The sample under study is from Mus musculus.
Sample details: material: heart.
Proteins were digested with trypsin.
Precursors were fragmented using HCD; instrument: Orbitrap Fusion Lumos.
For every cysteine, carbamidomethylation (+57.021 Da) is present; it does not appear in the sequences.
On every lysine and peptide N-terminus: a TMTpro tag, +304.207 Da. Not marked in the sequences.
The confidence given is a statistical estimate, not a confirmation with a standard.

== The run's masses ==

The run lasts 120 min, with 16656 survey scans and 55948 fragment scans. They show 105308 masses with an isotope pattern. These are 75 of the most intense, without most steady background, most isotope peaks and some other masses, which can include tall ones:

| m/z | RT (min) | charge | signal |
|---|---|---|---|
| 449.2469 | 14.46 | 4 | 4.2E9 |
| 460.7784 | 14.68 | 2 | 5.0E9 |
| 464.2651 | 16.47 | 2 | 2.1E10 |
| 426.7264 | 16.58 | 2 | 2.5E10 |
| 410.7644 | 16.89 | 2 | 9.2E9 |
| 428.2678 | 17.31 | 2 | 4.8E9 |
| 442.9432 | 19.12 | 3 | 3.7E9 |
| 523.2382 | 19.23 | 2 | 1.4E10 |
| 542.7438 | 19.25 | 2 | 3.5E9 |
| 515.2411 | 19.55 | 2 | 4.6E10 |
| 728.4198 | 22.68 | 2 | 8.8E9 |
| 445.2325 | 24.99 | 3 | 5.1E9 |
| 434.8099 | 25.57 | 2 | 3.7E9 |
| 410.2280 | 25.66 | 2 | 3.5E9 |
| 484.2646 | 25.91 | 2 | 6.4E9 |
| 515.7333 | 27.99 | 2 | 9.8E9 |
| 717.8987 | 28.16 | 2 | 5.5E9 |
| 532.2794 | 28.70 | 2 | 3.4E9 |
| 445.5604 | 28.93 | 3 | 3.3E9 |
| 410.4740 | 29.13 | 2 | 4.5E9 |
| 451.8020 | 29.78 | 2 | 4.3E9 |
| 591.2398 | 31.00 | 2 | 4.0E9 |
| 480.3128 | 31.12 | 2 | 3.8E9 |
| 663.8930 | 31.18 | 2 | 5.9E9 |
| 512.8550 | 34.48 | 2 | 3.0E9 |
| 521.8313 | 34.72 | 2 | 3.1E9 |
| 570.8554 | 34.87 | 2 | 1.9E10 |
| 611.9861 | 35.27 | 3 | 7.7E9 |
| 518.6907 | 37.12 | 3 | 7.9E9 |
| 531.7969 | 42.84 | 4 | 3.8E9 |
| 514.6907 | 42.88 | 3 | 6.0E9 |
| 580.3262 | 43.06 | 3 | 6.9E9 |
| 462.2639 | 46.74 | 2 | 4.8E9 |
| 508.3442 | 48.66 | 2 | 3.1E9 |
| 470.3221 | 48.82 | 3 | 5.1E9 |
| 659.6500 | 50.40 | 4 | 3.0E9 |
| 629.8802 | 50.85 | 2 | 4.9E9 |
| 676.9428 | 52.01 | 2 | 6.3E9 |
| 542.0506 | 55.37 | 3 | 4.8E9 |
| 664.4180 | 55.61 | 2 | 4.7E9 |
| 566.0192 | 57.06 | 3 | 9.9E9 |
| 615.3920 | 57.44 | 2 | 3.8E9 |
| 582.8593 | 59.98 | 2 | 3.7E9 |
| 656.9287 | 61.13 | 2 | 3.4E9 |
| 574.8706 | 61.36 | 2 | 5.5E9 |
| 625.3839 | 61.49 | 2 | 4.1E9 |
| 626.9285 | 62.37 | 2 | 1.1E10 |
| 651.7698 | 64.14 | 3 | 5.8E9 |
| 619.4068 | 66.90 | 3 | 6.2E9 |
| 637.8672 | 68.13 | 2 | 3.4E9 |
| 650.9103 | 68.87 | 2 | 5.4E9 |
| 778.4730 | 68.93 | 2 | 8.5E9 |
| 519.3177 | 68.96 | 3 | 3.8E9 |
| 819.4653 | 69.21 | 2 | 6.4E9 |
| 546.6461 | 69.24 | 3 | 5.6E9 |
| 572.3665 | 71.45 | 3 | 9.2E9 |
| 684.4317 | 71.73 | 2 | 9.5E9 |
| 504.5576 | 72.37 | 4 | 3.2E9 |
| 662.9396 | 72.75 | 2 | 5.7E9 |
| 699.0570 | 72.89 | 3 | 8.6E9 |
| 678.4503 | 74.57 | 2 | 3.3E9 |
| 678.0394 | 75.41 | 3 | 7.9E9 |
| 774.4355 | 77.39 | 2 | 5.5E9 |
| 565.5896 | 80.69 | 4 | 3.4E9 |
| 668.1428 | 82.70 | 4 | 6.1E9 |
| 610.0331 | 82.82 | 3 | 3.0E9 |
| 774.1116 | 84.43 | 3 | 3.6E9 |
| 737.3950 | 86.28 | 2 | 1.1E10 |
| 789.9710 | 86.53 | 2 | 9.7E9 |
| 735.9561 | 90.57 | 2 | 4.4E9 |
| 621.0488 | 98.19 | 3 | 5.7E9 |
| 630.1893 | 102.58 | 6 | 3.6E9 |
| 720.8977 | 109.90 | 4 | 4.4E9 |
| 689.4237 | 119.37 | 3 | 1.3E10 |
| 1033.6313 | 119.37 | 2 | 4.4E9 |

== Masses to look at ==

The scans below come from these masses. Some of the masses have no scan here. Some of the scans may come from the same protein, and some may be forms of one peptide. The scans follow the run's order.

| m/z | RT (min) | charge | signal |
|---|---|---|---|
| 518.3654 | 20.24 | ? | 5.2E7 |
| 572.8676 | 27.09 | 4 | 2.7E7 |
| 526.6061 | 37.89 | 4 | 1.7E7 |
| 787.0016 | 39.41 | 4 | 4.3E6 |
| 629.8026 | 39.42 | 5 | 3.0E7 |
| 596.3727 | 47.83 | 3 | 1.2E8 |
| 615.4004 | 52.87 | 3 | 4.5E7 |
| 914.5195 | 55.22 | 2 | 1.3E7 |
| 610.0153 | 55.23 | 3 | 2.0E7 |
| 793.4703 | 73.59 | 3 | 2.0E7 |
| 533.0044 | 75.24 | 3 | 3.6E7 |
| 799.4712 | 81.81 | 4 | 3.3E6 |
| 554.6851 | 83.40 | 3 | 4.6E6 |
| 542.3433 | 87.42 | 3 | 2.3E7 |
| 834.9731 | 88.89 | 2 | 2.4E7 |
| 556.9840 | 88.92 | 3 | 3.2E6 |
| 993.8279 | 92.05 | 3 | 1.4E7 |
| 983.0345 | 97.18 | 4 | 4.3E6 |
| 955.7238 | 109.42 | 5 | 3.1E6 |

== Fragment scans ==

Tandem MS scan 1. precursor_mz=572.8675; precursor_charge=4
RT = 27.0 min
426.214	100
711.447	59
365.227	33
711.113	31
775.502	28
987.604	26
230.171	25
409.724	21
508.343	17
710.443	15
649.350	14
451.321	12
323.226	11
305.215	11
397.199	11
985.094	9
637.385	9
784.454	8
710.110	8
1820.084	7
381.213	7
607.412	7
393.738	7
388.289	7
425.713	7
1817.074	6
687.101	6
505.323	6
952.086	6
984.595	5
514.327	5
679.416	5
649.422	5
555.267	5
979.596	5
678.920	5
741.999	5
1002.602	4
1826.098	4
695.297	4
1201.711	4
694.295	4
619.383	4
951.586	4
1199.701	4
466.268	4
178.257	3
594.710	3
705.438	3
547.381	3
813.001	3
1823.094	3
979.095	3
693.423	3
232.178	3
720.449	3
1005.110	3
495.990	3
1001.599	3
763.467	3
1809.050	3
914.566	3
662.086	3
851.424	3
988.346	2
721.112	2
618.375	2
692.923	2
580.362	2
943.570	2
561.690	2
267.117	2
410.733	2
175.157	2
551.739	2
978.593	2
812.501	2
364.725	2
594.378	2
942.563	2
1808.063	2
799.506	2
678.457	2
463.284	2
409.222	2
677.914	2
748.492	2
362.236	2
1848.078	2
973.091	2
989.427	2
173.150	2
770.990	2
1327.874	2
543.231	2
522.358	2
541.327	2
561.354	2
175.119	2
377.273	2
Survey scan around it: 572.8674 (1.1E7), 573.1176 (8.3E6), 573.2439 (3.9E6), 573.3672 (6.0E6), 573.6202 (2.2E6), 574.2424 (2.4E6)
Peptide call: GTADKKPAVGK [90%]
Labelled peaks: y1 451.321, y2 508.343, y3 607.412, y5 775.502, b1 362.236, b2 463.284, b4 649.350, b5++ 541.327, b6+++ 505.323, b8+++ 561.354, b9+++ 594.378, whole tag 305.215, b8+++ 13C 561.690, b9+++ 13C 594.710

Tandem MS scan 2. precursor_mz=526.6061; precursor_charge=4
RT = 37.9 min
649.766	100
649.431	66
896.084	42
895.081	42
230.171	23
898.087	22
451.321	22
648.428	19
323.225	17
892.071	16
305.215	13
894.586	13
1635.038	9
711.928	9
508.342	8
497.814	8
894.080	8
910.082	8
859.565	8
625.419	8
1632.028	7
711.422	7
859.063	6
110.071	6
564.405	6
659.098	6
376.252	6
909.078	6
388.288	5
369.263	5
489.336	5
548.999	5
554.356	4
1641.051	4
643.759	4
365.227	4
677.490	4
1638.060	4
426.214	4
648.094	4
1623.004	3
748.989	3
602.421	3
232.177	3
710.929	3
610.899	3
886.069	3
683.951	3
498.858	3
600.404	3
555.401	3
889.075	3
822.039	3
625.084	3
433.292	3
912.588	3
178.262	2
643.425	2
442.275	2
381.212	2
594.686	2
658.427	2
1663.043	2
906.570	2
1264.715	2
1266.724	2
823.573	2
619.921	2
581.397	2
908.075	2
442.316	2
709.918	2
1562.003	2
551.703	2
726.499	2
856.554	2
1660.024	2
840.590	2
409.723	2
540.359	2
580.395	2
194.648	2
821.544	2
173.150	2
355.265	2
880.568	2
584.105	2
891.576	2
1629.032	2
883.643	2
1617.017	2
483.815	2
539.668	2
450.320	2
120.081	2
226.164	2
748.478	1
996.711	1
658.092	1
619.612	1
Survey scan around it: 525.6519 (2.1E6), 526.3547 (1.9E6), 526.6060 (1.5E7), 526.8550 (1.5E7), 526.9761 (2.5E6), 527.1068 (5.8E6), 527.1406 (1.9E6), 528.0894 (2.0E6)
Peptide call: KQEILKK [80%] / KQEIIKK [10%]
Labelled peaks for the leading candidate: y1 451.321, y1++ 226.164, y2++ 442.316, y3 996.711, y3++ 498.858, y4++ 555.401, y5++ 619.921, y6++ 683.951, b1++ 369.263, b2++ 433.292, b3++ 497.814, b4++ 554.356, b5++ 610.899, b6+++ 551.703, whole tag 305.215

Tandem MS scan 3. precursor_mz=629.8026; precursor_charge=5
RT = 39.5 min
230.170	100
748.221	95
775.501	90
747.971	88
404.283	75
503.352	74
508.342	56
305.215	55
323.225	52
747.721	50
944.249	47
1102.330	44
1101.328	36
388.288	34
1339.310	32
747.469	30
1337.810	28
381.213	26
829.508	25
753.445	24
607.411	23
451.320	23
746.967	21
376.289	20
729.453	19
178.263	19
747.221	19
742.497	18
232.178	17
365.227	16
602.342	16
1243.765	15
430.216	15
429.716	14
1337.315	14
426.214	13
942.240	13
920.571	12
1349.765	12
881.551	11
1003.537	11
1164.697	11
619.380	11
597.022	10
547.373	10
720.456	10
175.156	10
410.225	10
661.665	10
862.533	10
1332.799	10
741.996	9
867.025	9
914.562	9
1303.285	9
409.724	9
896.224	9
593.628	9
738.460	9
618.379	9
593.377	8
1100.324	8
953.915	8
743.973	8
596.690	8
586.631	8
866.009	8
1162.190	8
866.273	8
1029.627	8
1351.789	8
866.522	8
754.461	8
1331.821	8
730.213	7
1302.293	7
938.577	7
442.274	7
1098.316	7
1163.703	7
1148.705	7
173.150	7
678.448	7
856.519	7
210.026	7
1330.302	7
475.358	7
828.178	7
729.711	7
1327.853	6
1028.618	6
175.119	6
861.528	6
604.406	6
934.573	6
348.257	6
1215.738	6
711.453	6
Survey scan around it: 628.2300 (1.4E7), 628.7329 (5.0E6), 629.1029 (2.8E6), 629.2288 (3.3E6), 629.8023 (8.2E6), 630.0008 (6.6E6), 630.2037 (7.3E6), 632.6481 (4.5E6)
Against scan 1, the neutral mass is about 856.54 Da heavier. Shared peaks include that scan's y1, y2, y3 and y5.
Peptide call: VVPEKGTADKKPAVGK [99%]
Labelled peaks: y1 451.320, y2 508.342, y3 607.411, y4 678.448, y5 775.501, y6++ 604.406, y7+++ 547.373, y14+++ 881.551, b1 404.283, b2 503.352, b4 729.453, b9++ 753.445, a1 376.289, a2 475.358, whole tag 305.215

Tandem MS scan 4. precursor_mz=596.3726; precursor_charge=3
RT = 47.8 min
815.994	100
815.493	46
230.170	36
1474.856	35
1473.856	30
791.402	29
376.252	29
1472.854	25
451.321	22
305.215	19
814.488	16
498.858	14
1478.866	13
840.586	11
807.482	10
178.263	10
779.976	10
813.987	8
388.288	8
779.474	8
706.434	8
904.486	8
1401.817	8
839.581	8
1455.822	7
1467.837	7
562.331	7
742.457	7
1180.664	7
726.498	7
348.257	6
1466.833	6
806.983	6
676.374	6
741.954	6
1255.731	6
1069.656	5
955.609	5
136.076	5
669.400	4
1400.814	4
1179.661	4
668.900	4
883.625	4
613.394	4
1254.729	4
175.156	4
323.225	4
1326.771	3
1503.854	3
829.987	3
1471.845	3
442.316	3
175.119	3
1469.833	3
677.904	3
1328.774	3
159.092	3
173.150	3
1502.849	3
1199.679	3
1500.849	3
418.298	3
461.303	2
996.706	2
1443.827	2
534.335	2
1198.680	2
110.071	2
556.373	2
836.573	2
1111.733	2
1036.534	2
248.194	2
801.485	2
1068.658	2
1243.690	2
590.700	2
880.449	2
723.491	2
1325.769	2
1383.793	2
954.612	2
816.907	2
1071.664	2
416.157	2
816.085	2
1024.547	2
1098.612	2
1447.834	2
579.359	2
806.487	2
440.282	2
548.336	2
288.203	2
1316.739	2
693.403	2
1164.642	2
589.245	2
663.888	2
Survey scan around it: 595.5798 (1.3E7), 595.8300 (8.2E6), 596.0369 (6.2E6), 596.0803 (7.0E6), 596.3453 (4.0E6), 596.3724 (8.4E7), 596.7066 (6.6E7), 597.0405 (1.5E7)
Peptide call: AWNDIKK [99%]
Labelled peaks: y1 451.321, y2 883.625, y2++ 442.316, y3 996.706, y3++ 498.858, y4 1111.733, y4++ 556.373, y5++ 613.394, y6++ 706.434, b1 376.252, b2 562.331, b3 676.374, b4 791.402, b5 904.486, b6++ 668.900, a1 348.257, a2 534.335, parent-NH3+++ 590.700, int(WND) 416.157, imm W 159.092, whole tag 305.215, b6++ 13C 669.400

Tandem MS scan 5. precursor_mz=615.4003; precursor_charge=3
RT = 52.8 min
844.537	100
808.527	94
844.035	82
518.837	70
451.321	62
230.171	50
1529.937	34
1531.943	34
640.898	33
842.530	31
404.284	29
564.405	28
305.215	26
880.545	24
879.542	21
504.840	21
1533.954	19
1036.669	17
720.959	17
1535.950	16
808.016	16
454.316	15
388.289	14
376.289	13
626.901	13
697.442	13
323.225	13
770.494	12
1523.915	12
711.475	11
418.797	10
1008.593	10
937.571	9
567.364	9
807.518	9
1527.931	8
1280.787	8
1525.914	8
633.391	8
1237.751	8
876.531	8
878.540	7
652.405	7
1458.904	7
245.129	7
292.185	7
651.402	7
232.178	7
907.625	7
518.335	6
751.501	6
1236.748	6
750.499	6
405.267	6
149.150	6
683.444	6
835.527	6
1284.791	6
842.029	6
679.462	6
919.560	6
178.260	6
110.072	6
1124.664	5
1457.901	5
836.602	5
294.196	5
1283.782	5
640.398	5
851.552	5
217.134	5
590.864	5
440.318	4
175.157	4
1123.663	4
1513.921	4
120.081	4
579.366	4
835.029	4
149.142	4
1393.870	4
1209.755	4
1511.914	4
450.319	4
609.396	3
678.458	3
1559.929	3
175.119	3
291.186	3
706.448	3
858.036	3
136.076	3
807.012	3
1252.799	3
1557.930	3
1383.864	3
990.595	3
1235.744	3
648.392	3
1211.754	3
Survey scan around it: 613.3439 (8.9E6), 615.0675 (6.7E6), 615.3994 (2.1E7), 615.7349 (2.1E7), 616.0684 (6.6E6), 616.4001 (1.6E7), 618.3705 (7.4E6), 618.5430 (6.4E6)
Peptide call: VKAEPFIK [99%]
Labelled peaks: y1 451.321, y2 564.405, y3 711.475, y4 808.527, y5 937.571, y7++ 720.959, b1 404.284, b2++ 418.797, b3 907.625, b3++ 454.316, b4 1036.669, b4++ 518.837, b5++ 567.364, b6 1280.787, b6++ 640.898, b7 1393.870, b7++ 697.442, y5-H2O 919.560, y6-H2O 990.595, a1 376.289, a6 1252.799, parent-H2O+++ 609.396, int(KAE) 633.391, imm F 120.081, whole tag 305.215

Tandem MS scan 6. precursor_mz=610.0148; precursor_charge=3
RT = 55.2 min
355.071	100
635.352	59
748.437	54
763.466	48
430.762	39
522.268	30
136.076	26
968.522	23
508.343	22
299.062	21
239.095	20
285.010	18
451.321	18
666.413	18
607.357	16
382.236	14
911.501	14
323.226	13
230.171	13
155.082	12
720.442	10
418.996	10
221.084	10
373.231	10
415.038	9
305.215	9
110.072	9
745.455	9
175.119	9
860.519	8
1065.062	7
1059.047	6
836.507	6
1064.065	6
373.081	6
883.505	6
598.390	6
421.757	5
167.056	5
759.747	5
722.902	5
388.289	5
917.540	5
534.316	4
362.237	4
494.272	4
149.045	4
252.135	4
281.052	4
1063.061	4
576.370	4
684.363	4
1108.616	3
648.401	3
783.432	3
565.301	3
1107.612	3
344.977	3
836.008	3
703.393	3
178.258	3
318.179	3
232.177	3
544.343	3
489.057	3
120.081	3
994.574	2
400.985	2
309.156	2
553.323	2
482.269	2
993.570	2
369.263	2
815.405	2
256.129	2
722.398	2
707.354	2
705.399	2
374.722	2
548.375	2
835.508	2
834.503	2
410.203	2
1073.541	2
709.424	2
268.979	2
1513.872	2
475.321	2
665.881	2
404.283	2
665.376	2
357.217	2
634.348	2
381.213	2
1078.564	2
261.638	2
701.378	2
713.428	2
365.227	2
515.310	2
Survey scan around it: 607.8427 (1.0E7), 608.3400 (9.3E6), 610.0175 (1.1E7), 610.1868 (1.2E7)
Peptide call: GCLLYGPPGTGK [99%]
Labelled peaks: y1 451.321, y2 508.343, y4 666.413, y5 763.466, y5++ 382.236, y6 860.519, y6++ 430.762, y7 917.540, b1 362.237, b2 522.268, b3 635.352, b4 748.437, b5 911.501, b6 968.522, y4-H2O 648.401, y5-H2O 745.455, y5-H2O++ 373.231, y6-H2O++ 421.757, a2 494.272, a3 607.357, a4 720.442, a5 883.505, int(GP) 155.082, int(GPP) 252.135, int(PGT) 256.129, int(GPPG) 309.156, int(PPGTG) 410.203, imm Y 136.076, whole tag 305.215

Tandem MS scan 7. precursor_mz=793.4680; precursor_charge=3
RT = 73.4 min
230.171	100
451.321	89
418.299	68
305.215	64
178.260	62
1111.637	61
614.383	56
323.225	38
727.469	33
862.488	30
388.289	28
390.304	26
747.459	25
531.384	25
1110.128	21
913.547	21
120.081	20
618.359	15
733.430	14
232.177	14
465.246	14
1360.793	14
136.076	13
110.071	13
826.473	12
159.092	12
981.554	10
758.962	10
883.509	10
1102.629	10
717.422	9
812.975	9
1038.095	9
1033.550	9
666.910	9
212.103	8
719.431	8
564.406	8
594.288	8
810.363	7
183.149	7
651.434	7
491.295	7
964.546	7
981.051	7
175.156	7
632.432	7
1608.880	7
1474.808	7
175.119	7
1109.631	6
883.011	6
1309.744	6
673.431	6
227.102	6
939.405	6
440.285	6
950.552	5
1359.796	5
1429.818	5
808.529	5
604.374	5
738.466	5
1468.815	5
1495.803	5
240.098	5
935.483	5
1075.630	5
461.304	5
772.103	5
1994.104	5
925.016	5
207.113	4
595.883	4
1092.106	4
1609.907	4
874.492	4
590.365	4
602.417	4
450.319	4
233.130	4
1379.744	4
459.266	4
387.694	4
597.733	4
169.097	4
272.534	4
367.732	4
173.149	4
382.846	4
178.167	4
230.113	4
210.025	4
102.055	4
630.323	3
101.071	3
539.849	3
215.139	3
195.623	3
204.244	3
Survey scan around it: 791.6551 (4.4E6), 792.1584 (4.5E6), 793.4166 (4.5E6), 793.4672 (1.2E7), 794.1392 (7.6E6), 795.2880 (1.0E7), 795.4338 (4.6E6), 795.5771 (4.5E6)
Peptide call: LLTDDGNKWLYK [99%]
Labelled peaks: y1 451.321, y2 614.383, y3 727.469, y4 913.547, y5++ 673.431, y7++ 758.962, y11++ 981.051, b1 418.299, b2 531.384, b3 632.432, b4 747.459, b5 862.488, b7 1033.550, b8++ 733.430, b9++ 826.473, b10++ 883.011, b11++ 964.546, b10-NH3++ 874.492, a1 390.304, int(GNK) 604.374, imm Y 136.076, imm W 159.092, whole tag 305.215, b10++ 13C 883.509, y11++ 13C 981.554

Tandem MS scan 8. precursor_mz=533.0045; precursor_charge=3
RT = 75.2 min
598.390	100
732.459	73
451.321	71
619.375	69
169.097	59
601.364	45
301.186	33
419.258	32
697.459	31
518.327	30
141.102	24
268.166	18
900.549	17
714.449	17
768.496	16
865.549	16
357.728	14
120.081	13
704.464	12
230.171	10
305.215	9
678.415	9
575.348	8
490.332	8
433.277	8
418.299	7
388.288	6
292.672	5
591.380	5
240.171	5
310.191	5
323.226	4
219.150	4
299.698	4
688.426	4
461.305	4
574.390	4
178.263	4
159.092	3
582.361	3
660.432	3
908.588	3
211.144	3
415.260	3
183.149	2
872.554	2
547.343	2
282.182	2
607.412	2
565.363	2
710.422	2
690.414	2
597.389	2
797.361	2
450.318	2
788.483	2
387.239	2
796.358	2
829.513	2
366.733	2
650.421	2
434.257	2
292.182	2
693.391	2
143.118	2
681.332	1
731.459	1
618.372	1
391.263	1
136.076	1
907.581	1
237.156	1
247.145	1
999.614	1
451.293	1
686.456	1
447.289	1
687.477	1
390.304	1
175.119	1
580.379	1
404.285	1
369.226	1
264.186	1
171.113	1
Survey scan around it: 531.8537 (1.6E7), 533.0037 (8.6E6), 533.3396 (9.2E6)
Peptide call: NVTLPAVFK [99%]
Labelled peaks: y1 451.321, y2 598.390, y2++ 299.698, y3 697.459, y4 768.496, y5 865.549, y5++ 433.277, b1 419.258, b2 518.327, b3 619.375, b4 732.459, b5 829.513, b6 900.549, b7 999.614, y2-H2O 580.379, b3-H2O 601.364, b4-H2O 714.449, a1 391.263, a2 490.332, a3 591.380, a4 704.464, a6 872.554, int(PA-CO) 141.102, int(AV-CO) 143.118, int(PA) 169.097, int(AV) 171.113, int(LP-CO) 183.149, int(LP) 211.144, int(VF-CO) 219.150, int(VF) 247.145, int(PAV) 268.166, int(LPA) 282.182, imm F 120.081, whole tag 305.215

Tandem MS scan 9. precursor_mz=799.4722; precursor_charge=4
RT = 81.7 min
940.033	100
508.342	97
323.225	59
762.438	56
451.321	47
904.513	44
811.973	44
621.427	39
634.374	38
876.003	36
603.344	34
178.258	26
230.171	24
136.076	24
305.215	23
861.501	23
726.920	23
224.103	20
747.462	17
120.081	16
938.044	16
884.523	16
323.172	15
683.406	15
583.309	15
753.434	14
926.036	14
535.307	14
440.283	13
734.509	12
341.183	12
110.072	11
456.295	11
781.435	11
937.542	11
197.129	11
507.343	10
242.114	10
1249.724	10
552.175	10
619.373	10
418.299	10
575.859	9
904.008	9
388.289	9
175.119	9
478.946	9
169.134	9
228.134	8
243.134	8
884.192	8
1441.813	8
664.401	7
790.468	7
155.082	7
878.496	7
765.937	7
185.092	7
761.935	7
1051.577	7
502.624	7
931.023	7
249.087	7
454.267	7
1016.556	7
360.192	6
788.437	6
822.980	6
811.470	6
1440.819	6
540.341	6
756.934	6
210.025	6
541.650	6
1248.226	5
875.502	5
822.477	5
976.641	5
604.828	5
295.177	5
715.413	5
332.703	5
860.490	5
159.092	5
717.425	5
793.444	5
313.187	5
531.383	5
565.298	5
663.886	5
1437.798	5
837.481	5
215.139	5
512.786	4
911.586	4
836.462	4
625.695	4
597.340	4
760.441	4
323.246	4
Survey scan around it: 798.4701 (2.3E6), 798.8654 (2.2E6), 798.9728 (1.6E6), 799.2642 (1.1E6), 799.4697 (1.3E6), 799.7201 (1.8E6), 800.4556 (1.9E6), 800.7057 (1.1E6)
Peptide call: SSKPAASQSAVQGAPGSVLEILGK [99%]
Labelled peaks: y1 451.321, y2 508.342, y3 621.427, y4 734.509, y6 976.641, b3 911.586, b3++ 456.295, b5++ 540.341, b6++ 575.859, b7++ 619.373, b8++ 683.406, b9++ 726.920, b10++ 762.438, b11++ 811.973, b12++ 876.003, b13++ 904.513, b14++ 940.033, b10-H2O++ 753.434, b14-H2O++ 931.023, b17-H2O++ 1051.577, int(PG) 155.082, int(LE-CO) 215.139, int(PGS-H2O) 224.103, int(VQ) 228.134, int(PGS) 242.114, int(LE) 243.134, int(PGSV) 341.183, int(PGSVL) 454.267, int(PGSVLE) 583.309, whole tag 305.215

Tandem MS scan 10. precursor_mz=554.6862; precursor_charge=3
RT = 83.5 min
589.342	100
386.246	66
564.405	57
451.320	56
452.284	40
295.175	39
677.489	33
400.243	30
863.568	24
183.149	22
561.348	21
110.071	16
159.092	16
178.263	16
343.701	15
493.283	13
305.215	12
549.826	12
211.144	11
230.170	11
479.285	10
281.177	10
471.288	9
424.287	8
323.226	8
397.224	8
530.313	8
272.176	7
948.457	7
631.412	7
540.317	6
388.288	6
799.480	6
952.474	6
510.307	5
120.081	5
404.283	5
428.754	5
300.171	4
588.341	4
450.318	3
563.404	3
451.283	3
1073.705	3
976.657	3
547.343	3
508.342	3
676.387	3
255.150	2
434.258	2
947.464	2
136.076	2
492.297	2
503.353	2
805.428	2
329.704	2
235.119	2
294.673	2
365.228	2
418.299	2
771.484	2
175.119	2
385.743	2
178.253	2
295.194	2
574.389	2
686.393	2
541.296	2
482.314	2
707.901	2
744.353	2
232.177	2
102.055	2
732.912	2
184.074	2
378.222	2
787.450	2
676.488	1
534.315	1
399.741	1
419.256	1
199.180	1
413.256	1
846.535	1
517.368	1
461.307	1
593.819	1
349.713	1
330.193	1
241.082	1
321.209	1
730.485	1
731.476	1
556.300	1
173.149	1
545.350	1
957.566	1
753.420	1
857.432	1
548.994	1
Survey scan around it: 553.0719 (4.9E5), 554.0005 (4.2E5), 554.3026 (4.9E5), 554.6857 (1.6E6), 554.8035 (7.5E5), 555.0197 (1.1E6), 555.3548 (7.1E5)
Peptide call: FHPLWLIK [99%]
Labelled peaks: y1 451.320, y2 564.405, y3 677.489, y4 863.568, y5 976.657, y6 1073.705, b1 452.284, b2 589.342, b2++ 295.175, b3 686.393, b3++ 343.701, b4 799.480, b4++ 400.243, b5++ 493.283, b6++ 549.826, y4-NH3 846.535, a1 424.287, a2 561.348, a4 771.484, int(PL-CO) 183.149, int(PL) 211.144, int(HP) 235.119, int(LW-CO) 272.176, int(LW) 300.171, int(PLW) 397.224, int(LWL) 413.256, int(PLWL) 510.307, imm H 110.071, imm F 120.081, imm W 159.092, whole tag 305.215

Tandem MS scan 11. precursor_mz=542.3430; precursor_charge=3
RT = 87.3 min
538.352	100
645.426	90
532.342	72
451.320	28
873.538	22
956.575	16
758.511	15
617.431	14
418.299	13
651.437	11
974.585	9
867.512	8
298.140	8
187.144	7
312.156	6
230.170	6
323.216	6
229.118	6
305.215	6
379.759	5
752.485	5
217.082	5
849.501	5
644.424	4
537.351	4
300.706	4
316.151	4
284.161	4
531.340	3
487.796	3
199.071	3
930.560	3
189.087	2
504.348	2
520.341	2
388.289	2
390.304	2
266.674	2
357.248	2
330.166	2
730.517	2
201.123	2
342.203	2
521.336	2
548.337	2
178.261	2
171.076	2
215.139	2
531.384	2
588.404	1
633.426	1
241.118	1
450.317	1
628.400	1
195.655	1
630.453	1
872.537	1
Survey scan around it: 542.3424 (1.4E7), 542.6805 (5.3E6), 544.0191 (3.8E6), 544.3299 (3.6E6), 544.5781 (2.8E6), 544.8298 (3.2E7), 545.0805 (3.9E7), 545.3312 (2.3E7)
Peptide call: LNILDTLSK [99%]
Labelled peaks: y1 451.320, y2 538.352, y3 651.437, y4 752.485, y5 867.512, b1 418.299, b2 532.342, b3 645.426, b4 758.511, b5 873.538, b6 974.585, y2-H2O 520.341, y3-H2O 633.426, y5-H2O 849.501, b3-NH3 628.400, b6-H2O 956.575, a1 390.304, a2 504.348, a3 617.431, a4 730.517, int(TL-CO) 187.144, int(DT-CO) 189.087, int(DT-H2O) 199.071, int(LS) 201.123, int(TL) 215.139, int(DT) 217.082, int(LD) 229.118, int(LDT-H2O) 312.156, int(LDT) 330.166, int(ILD) 342.203, whole tag 305.215

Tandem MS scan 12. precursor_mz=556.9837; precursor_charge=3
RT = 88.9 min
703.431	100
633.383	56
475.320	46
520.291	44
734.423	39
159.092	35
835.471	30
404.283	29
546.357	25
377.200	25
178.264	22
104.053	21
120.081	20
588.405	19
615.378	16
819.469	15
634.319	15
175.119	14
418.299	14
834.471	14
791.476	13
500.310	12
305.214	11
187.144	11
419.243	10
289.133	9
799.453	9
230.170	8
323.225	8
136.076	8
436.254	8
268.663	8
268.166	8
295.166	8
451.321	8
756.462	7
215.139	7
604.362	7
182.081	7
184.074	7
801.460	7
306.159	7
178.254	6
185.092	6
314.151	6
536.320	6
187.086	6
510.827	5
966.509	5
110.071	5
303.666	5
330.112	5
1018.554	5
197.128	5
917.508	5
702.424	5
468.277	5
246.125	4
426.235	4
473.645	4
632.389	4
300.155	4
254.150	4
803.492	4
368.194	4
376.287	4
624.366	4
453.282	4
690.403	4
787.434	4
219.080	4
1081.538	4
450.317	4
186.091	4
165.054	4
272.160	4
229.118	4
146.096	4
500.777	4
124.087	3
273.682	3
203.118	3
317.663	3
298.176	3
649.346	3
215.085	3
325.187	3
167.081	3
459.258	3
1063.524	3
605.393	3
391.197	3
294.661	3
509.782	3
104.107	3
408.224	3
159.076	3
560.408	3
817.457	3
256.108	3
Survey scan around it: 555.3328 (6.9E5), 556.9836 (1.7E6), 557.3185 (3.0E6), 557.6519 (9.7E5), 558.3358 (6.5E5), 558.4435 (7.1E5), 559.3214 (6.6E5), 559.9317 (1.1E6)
Peptide call: VALDMTTLTIMR [99%]
Labelled peaks: y1 175.119, y2 306.159, y3 419.243, y4 520.291, y6 734.423, y7 835.471, y8 966.509, y9 1081.538, b1 404.283, b2 475.320, b3 588.405, b4 703.431, b5 834.471, y2-NH3 289.133, y7-H2O 817.457, y9-H2O 1063.524, b6-H2O 917.508, b7-H2O 1018.554, a1 376.287, a3 560.408, int(TL-CO) 187.144, int(TL-H2O) 197.128, int(TL) 215.139, int(LD) 229.118, int(ALD) 300.155, imm M 104.053, whole tag 305.214

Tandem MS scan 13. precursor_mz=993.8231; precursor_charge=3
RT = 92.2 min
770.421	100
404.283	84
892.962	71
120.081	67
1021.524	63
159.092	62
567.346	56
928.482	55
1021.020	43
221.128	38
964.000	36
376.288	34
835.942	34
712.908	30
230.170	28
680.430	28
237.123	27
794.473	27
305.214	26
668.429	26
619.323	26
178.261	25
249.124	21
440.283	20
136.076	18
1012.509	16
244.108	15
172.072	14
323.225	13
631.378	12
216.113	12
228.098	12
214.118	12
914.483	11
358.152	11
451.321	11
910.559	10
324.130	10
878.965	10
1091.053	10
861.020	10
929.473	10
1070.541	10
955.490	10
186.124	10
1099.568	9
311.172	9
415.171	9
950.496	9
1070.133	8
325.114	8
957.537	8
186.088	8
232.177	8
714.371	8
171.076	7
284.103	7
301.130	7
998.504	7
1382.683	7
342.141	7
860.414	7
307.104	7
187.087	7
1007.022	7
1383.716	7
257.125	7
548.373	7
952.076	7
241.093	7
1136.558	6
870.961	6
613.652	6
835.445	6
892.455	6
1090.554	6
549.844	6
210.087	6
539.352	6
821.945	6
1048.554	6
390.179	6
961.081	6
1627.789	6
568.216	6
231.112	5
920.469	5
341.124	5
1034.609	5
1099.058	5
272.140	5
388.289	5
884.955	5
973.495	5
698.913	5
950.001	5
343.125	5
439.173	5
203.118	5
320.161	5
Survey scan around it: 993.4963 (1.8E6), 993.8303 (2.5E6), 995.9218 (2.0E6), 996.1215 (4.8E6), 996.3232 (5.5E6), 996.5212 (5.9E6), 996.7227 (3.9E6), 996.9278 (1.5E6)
Peptide call: unknown

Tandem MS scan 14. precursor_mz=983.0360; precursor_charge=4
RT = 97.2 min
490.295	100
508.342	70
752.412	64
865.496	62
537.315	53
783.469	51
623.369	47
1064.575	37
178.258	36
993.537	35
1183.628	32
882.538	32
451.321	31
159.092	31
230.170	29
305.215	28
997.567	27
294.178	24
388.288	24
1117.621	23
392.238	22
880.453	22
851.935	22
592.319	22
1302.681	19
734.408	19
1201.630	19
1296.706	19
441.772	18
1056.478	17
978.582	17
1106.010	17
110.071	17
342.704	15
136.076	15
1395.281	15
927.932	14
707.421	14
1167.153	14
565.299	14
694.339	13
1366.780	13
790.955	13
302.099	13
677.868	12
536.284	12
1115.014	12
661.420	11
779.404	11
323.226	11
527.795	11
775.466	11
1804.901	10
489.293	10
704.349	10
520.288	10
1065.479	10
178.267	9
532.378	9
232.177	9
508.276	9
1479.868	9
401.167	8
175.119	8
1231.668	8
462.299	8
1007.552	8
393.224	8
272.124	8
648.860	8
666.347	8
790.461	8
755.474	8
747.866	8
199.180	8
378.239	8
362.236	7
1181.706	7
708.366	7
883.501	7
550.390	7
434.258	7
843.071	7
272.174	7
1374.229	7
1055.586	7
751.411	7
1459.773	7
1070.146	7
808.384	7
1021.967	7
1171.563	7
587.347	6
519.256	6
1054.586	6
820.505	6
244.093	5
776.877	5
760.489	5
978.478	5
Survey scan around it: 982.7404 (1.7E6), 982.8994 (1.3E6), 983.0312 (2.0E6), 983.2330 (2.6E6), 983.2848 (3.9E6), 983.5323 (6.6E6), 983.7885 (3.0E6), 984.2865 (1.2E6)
Peptide call: GQPPVVDGELYNEVKVEESSWLIEDGK [99%]
Labelled peaks: y1 451.321, y2 508.342, y3 623.369, y4 752.412, y5 865.496, y6 978.582, b1 362.236, b2 490.295, b3 587.347, b5 783.469, b6 882.538, b7 997.567, b8 1054.586, b9 1183.628, b10 1296.706, b11 1459.773, b15++ 1117.621, b16++ 1167.153, b17++ 1231.668, y4-H2O 734.408, y13-H2O++ 1055.586, b20-H2O++ 1374.229, a2 462.299, a5 755.474, int(NE) 244.093, int(VDG) 272.124, int(DGE) 302.099, int(VDGE) 401.167, int(PPVVD) 508.276, int(VK) 532.378, int(EVK) 661.420, int(EVKV) 760.489, int(NEVK) 775.466, int(KVEE) 790.461, imm Y 136.076, imm W 159.092, whole tag 305.215
Likely also present: EMAGDNKLLGQFTLIGIPPAPR (3+), giving y1 175.119, y2 272.174, y5 537.315, b2 565.299, y7 707.421, b5 808.384, y8 820.505, y11 1181.706, y13 1366.780, y14 1479.868

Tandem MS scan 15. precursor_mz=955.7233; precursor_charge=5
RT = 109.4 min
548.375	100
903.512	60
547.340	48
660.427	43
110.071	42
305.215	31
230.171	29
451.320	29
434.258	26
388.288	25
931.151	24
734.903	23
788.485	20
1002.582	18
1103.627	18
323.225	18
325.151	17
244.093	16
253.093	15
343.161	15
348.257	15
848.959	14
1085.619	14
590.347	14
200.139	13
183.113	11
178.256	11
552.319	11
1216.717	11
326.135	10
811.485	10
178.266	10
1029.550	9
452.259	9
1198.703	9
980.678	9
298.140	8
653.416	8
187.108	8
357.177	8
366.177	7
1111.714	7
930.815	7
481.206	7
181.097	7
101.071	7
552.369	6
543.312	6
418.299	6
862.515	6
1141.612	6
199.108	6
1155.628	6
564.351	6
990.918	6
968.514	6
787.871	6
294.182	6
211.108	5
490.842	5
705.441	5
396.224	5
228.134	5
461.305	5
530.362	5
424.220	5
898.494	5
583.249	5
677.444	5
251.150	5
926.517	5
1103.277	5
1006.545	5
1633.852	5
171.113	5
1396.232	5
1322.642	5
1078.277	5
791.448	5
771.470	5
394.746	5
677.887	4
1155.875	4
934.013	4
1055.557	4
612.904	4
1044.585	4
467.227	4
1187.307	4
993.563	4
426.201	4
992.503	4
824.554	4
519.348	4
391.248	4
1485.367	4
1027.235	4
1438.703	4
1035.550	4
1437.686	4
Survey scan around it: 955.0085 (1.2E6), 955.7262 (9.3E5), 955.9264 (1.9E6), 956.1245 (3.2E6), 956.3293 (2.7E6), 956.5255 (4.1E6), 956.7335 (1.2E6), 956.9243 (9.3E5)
Peptide call: EIIQDVTLHDLDVANARPQGGQDILSMMGQLMKPK [99%]
Labelled peaks: y1 451.320, y2 548.375, y3 980.678, y3++ 490.842, y4 1111.714, y5++ 612.904, y7++ 705.441, b1 434.258, b2 547.340, b3 660.427, b4 788.485, b5 903.512, b6 1002.582, b7 1103.627, b8 1216.717, b10++ 734.903, b11++ 791.448, b12++ 848.959, b13++ 898.494, b14++ 934.013, b23+++ 930.815, b24+++ 968.514, y2-H2O 530.362, b7-H2O 1085.619, b8-H2O 1198.703, a2 519.348, int(VA) 171.113, int(QD) 244.093, int(LH) 251.150, int(HD) 253.093, int(QDV) 343.161, int(IQD) 357.177, int(LHD) 366.177, int(TLHD) 467.227, int(HDLD) 481.206, int(MK) 564.351, int(PQGGQD) 583.249, imm Q 101.071, imm H 110.071, whole tag 305.215

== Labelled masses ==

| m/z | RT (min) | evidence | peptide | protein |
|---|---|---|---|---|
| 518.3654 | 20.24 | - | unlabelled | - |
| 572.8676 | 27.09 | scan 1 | GTADKKPAVGK | Rpl4 |
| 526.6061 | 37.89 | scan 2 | KQEILKK (I or L uncertain) | Nudc (or a close relative) |
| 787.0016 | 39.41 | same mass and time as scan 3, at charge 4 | VVPEKGTADKKPAVGK | Rpl4 |
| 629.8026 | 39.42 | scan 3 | VVPEKGTADKKPAVGK | Rpl4 |
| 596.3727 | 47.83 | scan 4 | AWNDIKK | Rpl4 |
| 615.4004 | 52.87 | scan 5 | VKAEPFIK | Eif5 |
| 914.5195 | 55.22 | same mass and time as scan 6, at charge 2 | GCLLYGPPGTGK | Psmc6 |
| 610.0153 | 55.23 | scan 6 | GCLLYGPPGTGK | Psmc6 |
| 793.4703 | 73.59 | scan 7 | LLTDDGNKWLYK | Psmd2 |
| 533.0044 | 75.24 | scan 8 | NVTLPAVFK | Rpl4 |
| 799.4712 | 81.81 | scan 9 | SSKPAASQSAVQGAPGSVLEILGK | Fars2 |
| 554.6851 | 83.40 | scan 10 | FHPLWLIK | Fars2 |
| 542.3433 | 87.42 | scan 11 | LNILDTLSK | Psmd2 |
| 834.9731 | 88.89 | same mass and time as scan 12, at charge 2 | VALDMTTLTIMR | Psmc6 |
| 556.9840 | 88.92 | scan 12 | VALDMTTLTIMR | Psmc6 |
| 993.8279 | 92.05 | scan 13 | unlabelled | - |
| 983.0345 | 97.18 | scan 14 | GQPPVVDGELYNEVKVEESSWLIEDGK | Nudc |
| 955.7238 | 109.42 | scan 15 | EIIQDVTLHDLDVANARPQGGQDILSMMGQLMKPK | Ruvbl1 |

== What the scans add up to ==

- Scans 1, 3, 4 and 8: 4 peptides of Large ribosomal subunit protein uL4 (Rpl4, Q9D8E6). These scans cover residues 21-29, 176-182 and 368-383 of its 419 residues.
- Scans 2 and 14: 2 peptides of Nuclear migration protein nudC (Nudc, O35685). These scans cover residues 214-240 and 310-316 of its 332 residues. 1 of the peptides could also come from a close relative.
- Scans 6 and 12: 2 peptides of 26S proteasome regulatory subunit 10B (Psmc6, P62334). These scans cover residues 98-109 and 169-180 of its 389 residues.
- Scans 7 and 11: 2 peptides of 26S proteasome non-ATPase regulatory subunit 2 (Psmd2, Q8VDM4). These scans cover residues 390-401 and 704-712 of its 908 residues.
- Scans 9 and 10: 2 peptides of Phenylalanine--tRNA ligase, mitochondrial (Fars2, Q99M01). These scans cover residues 33-56 and 83-90 of its 451 residues.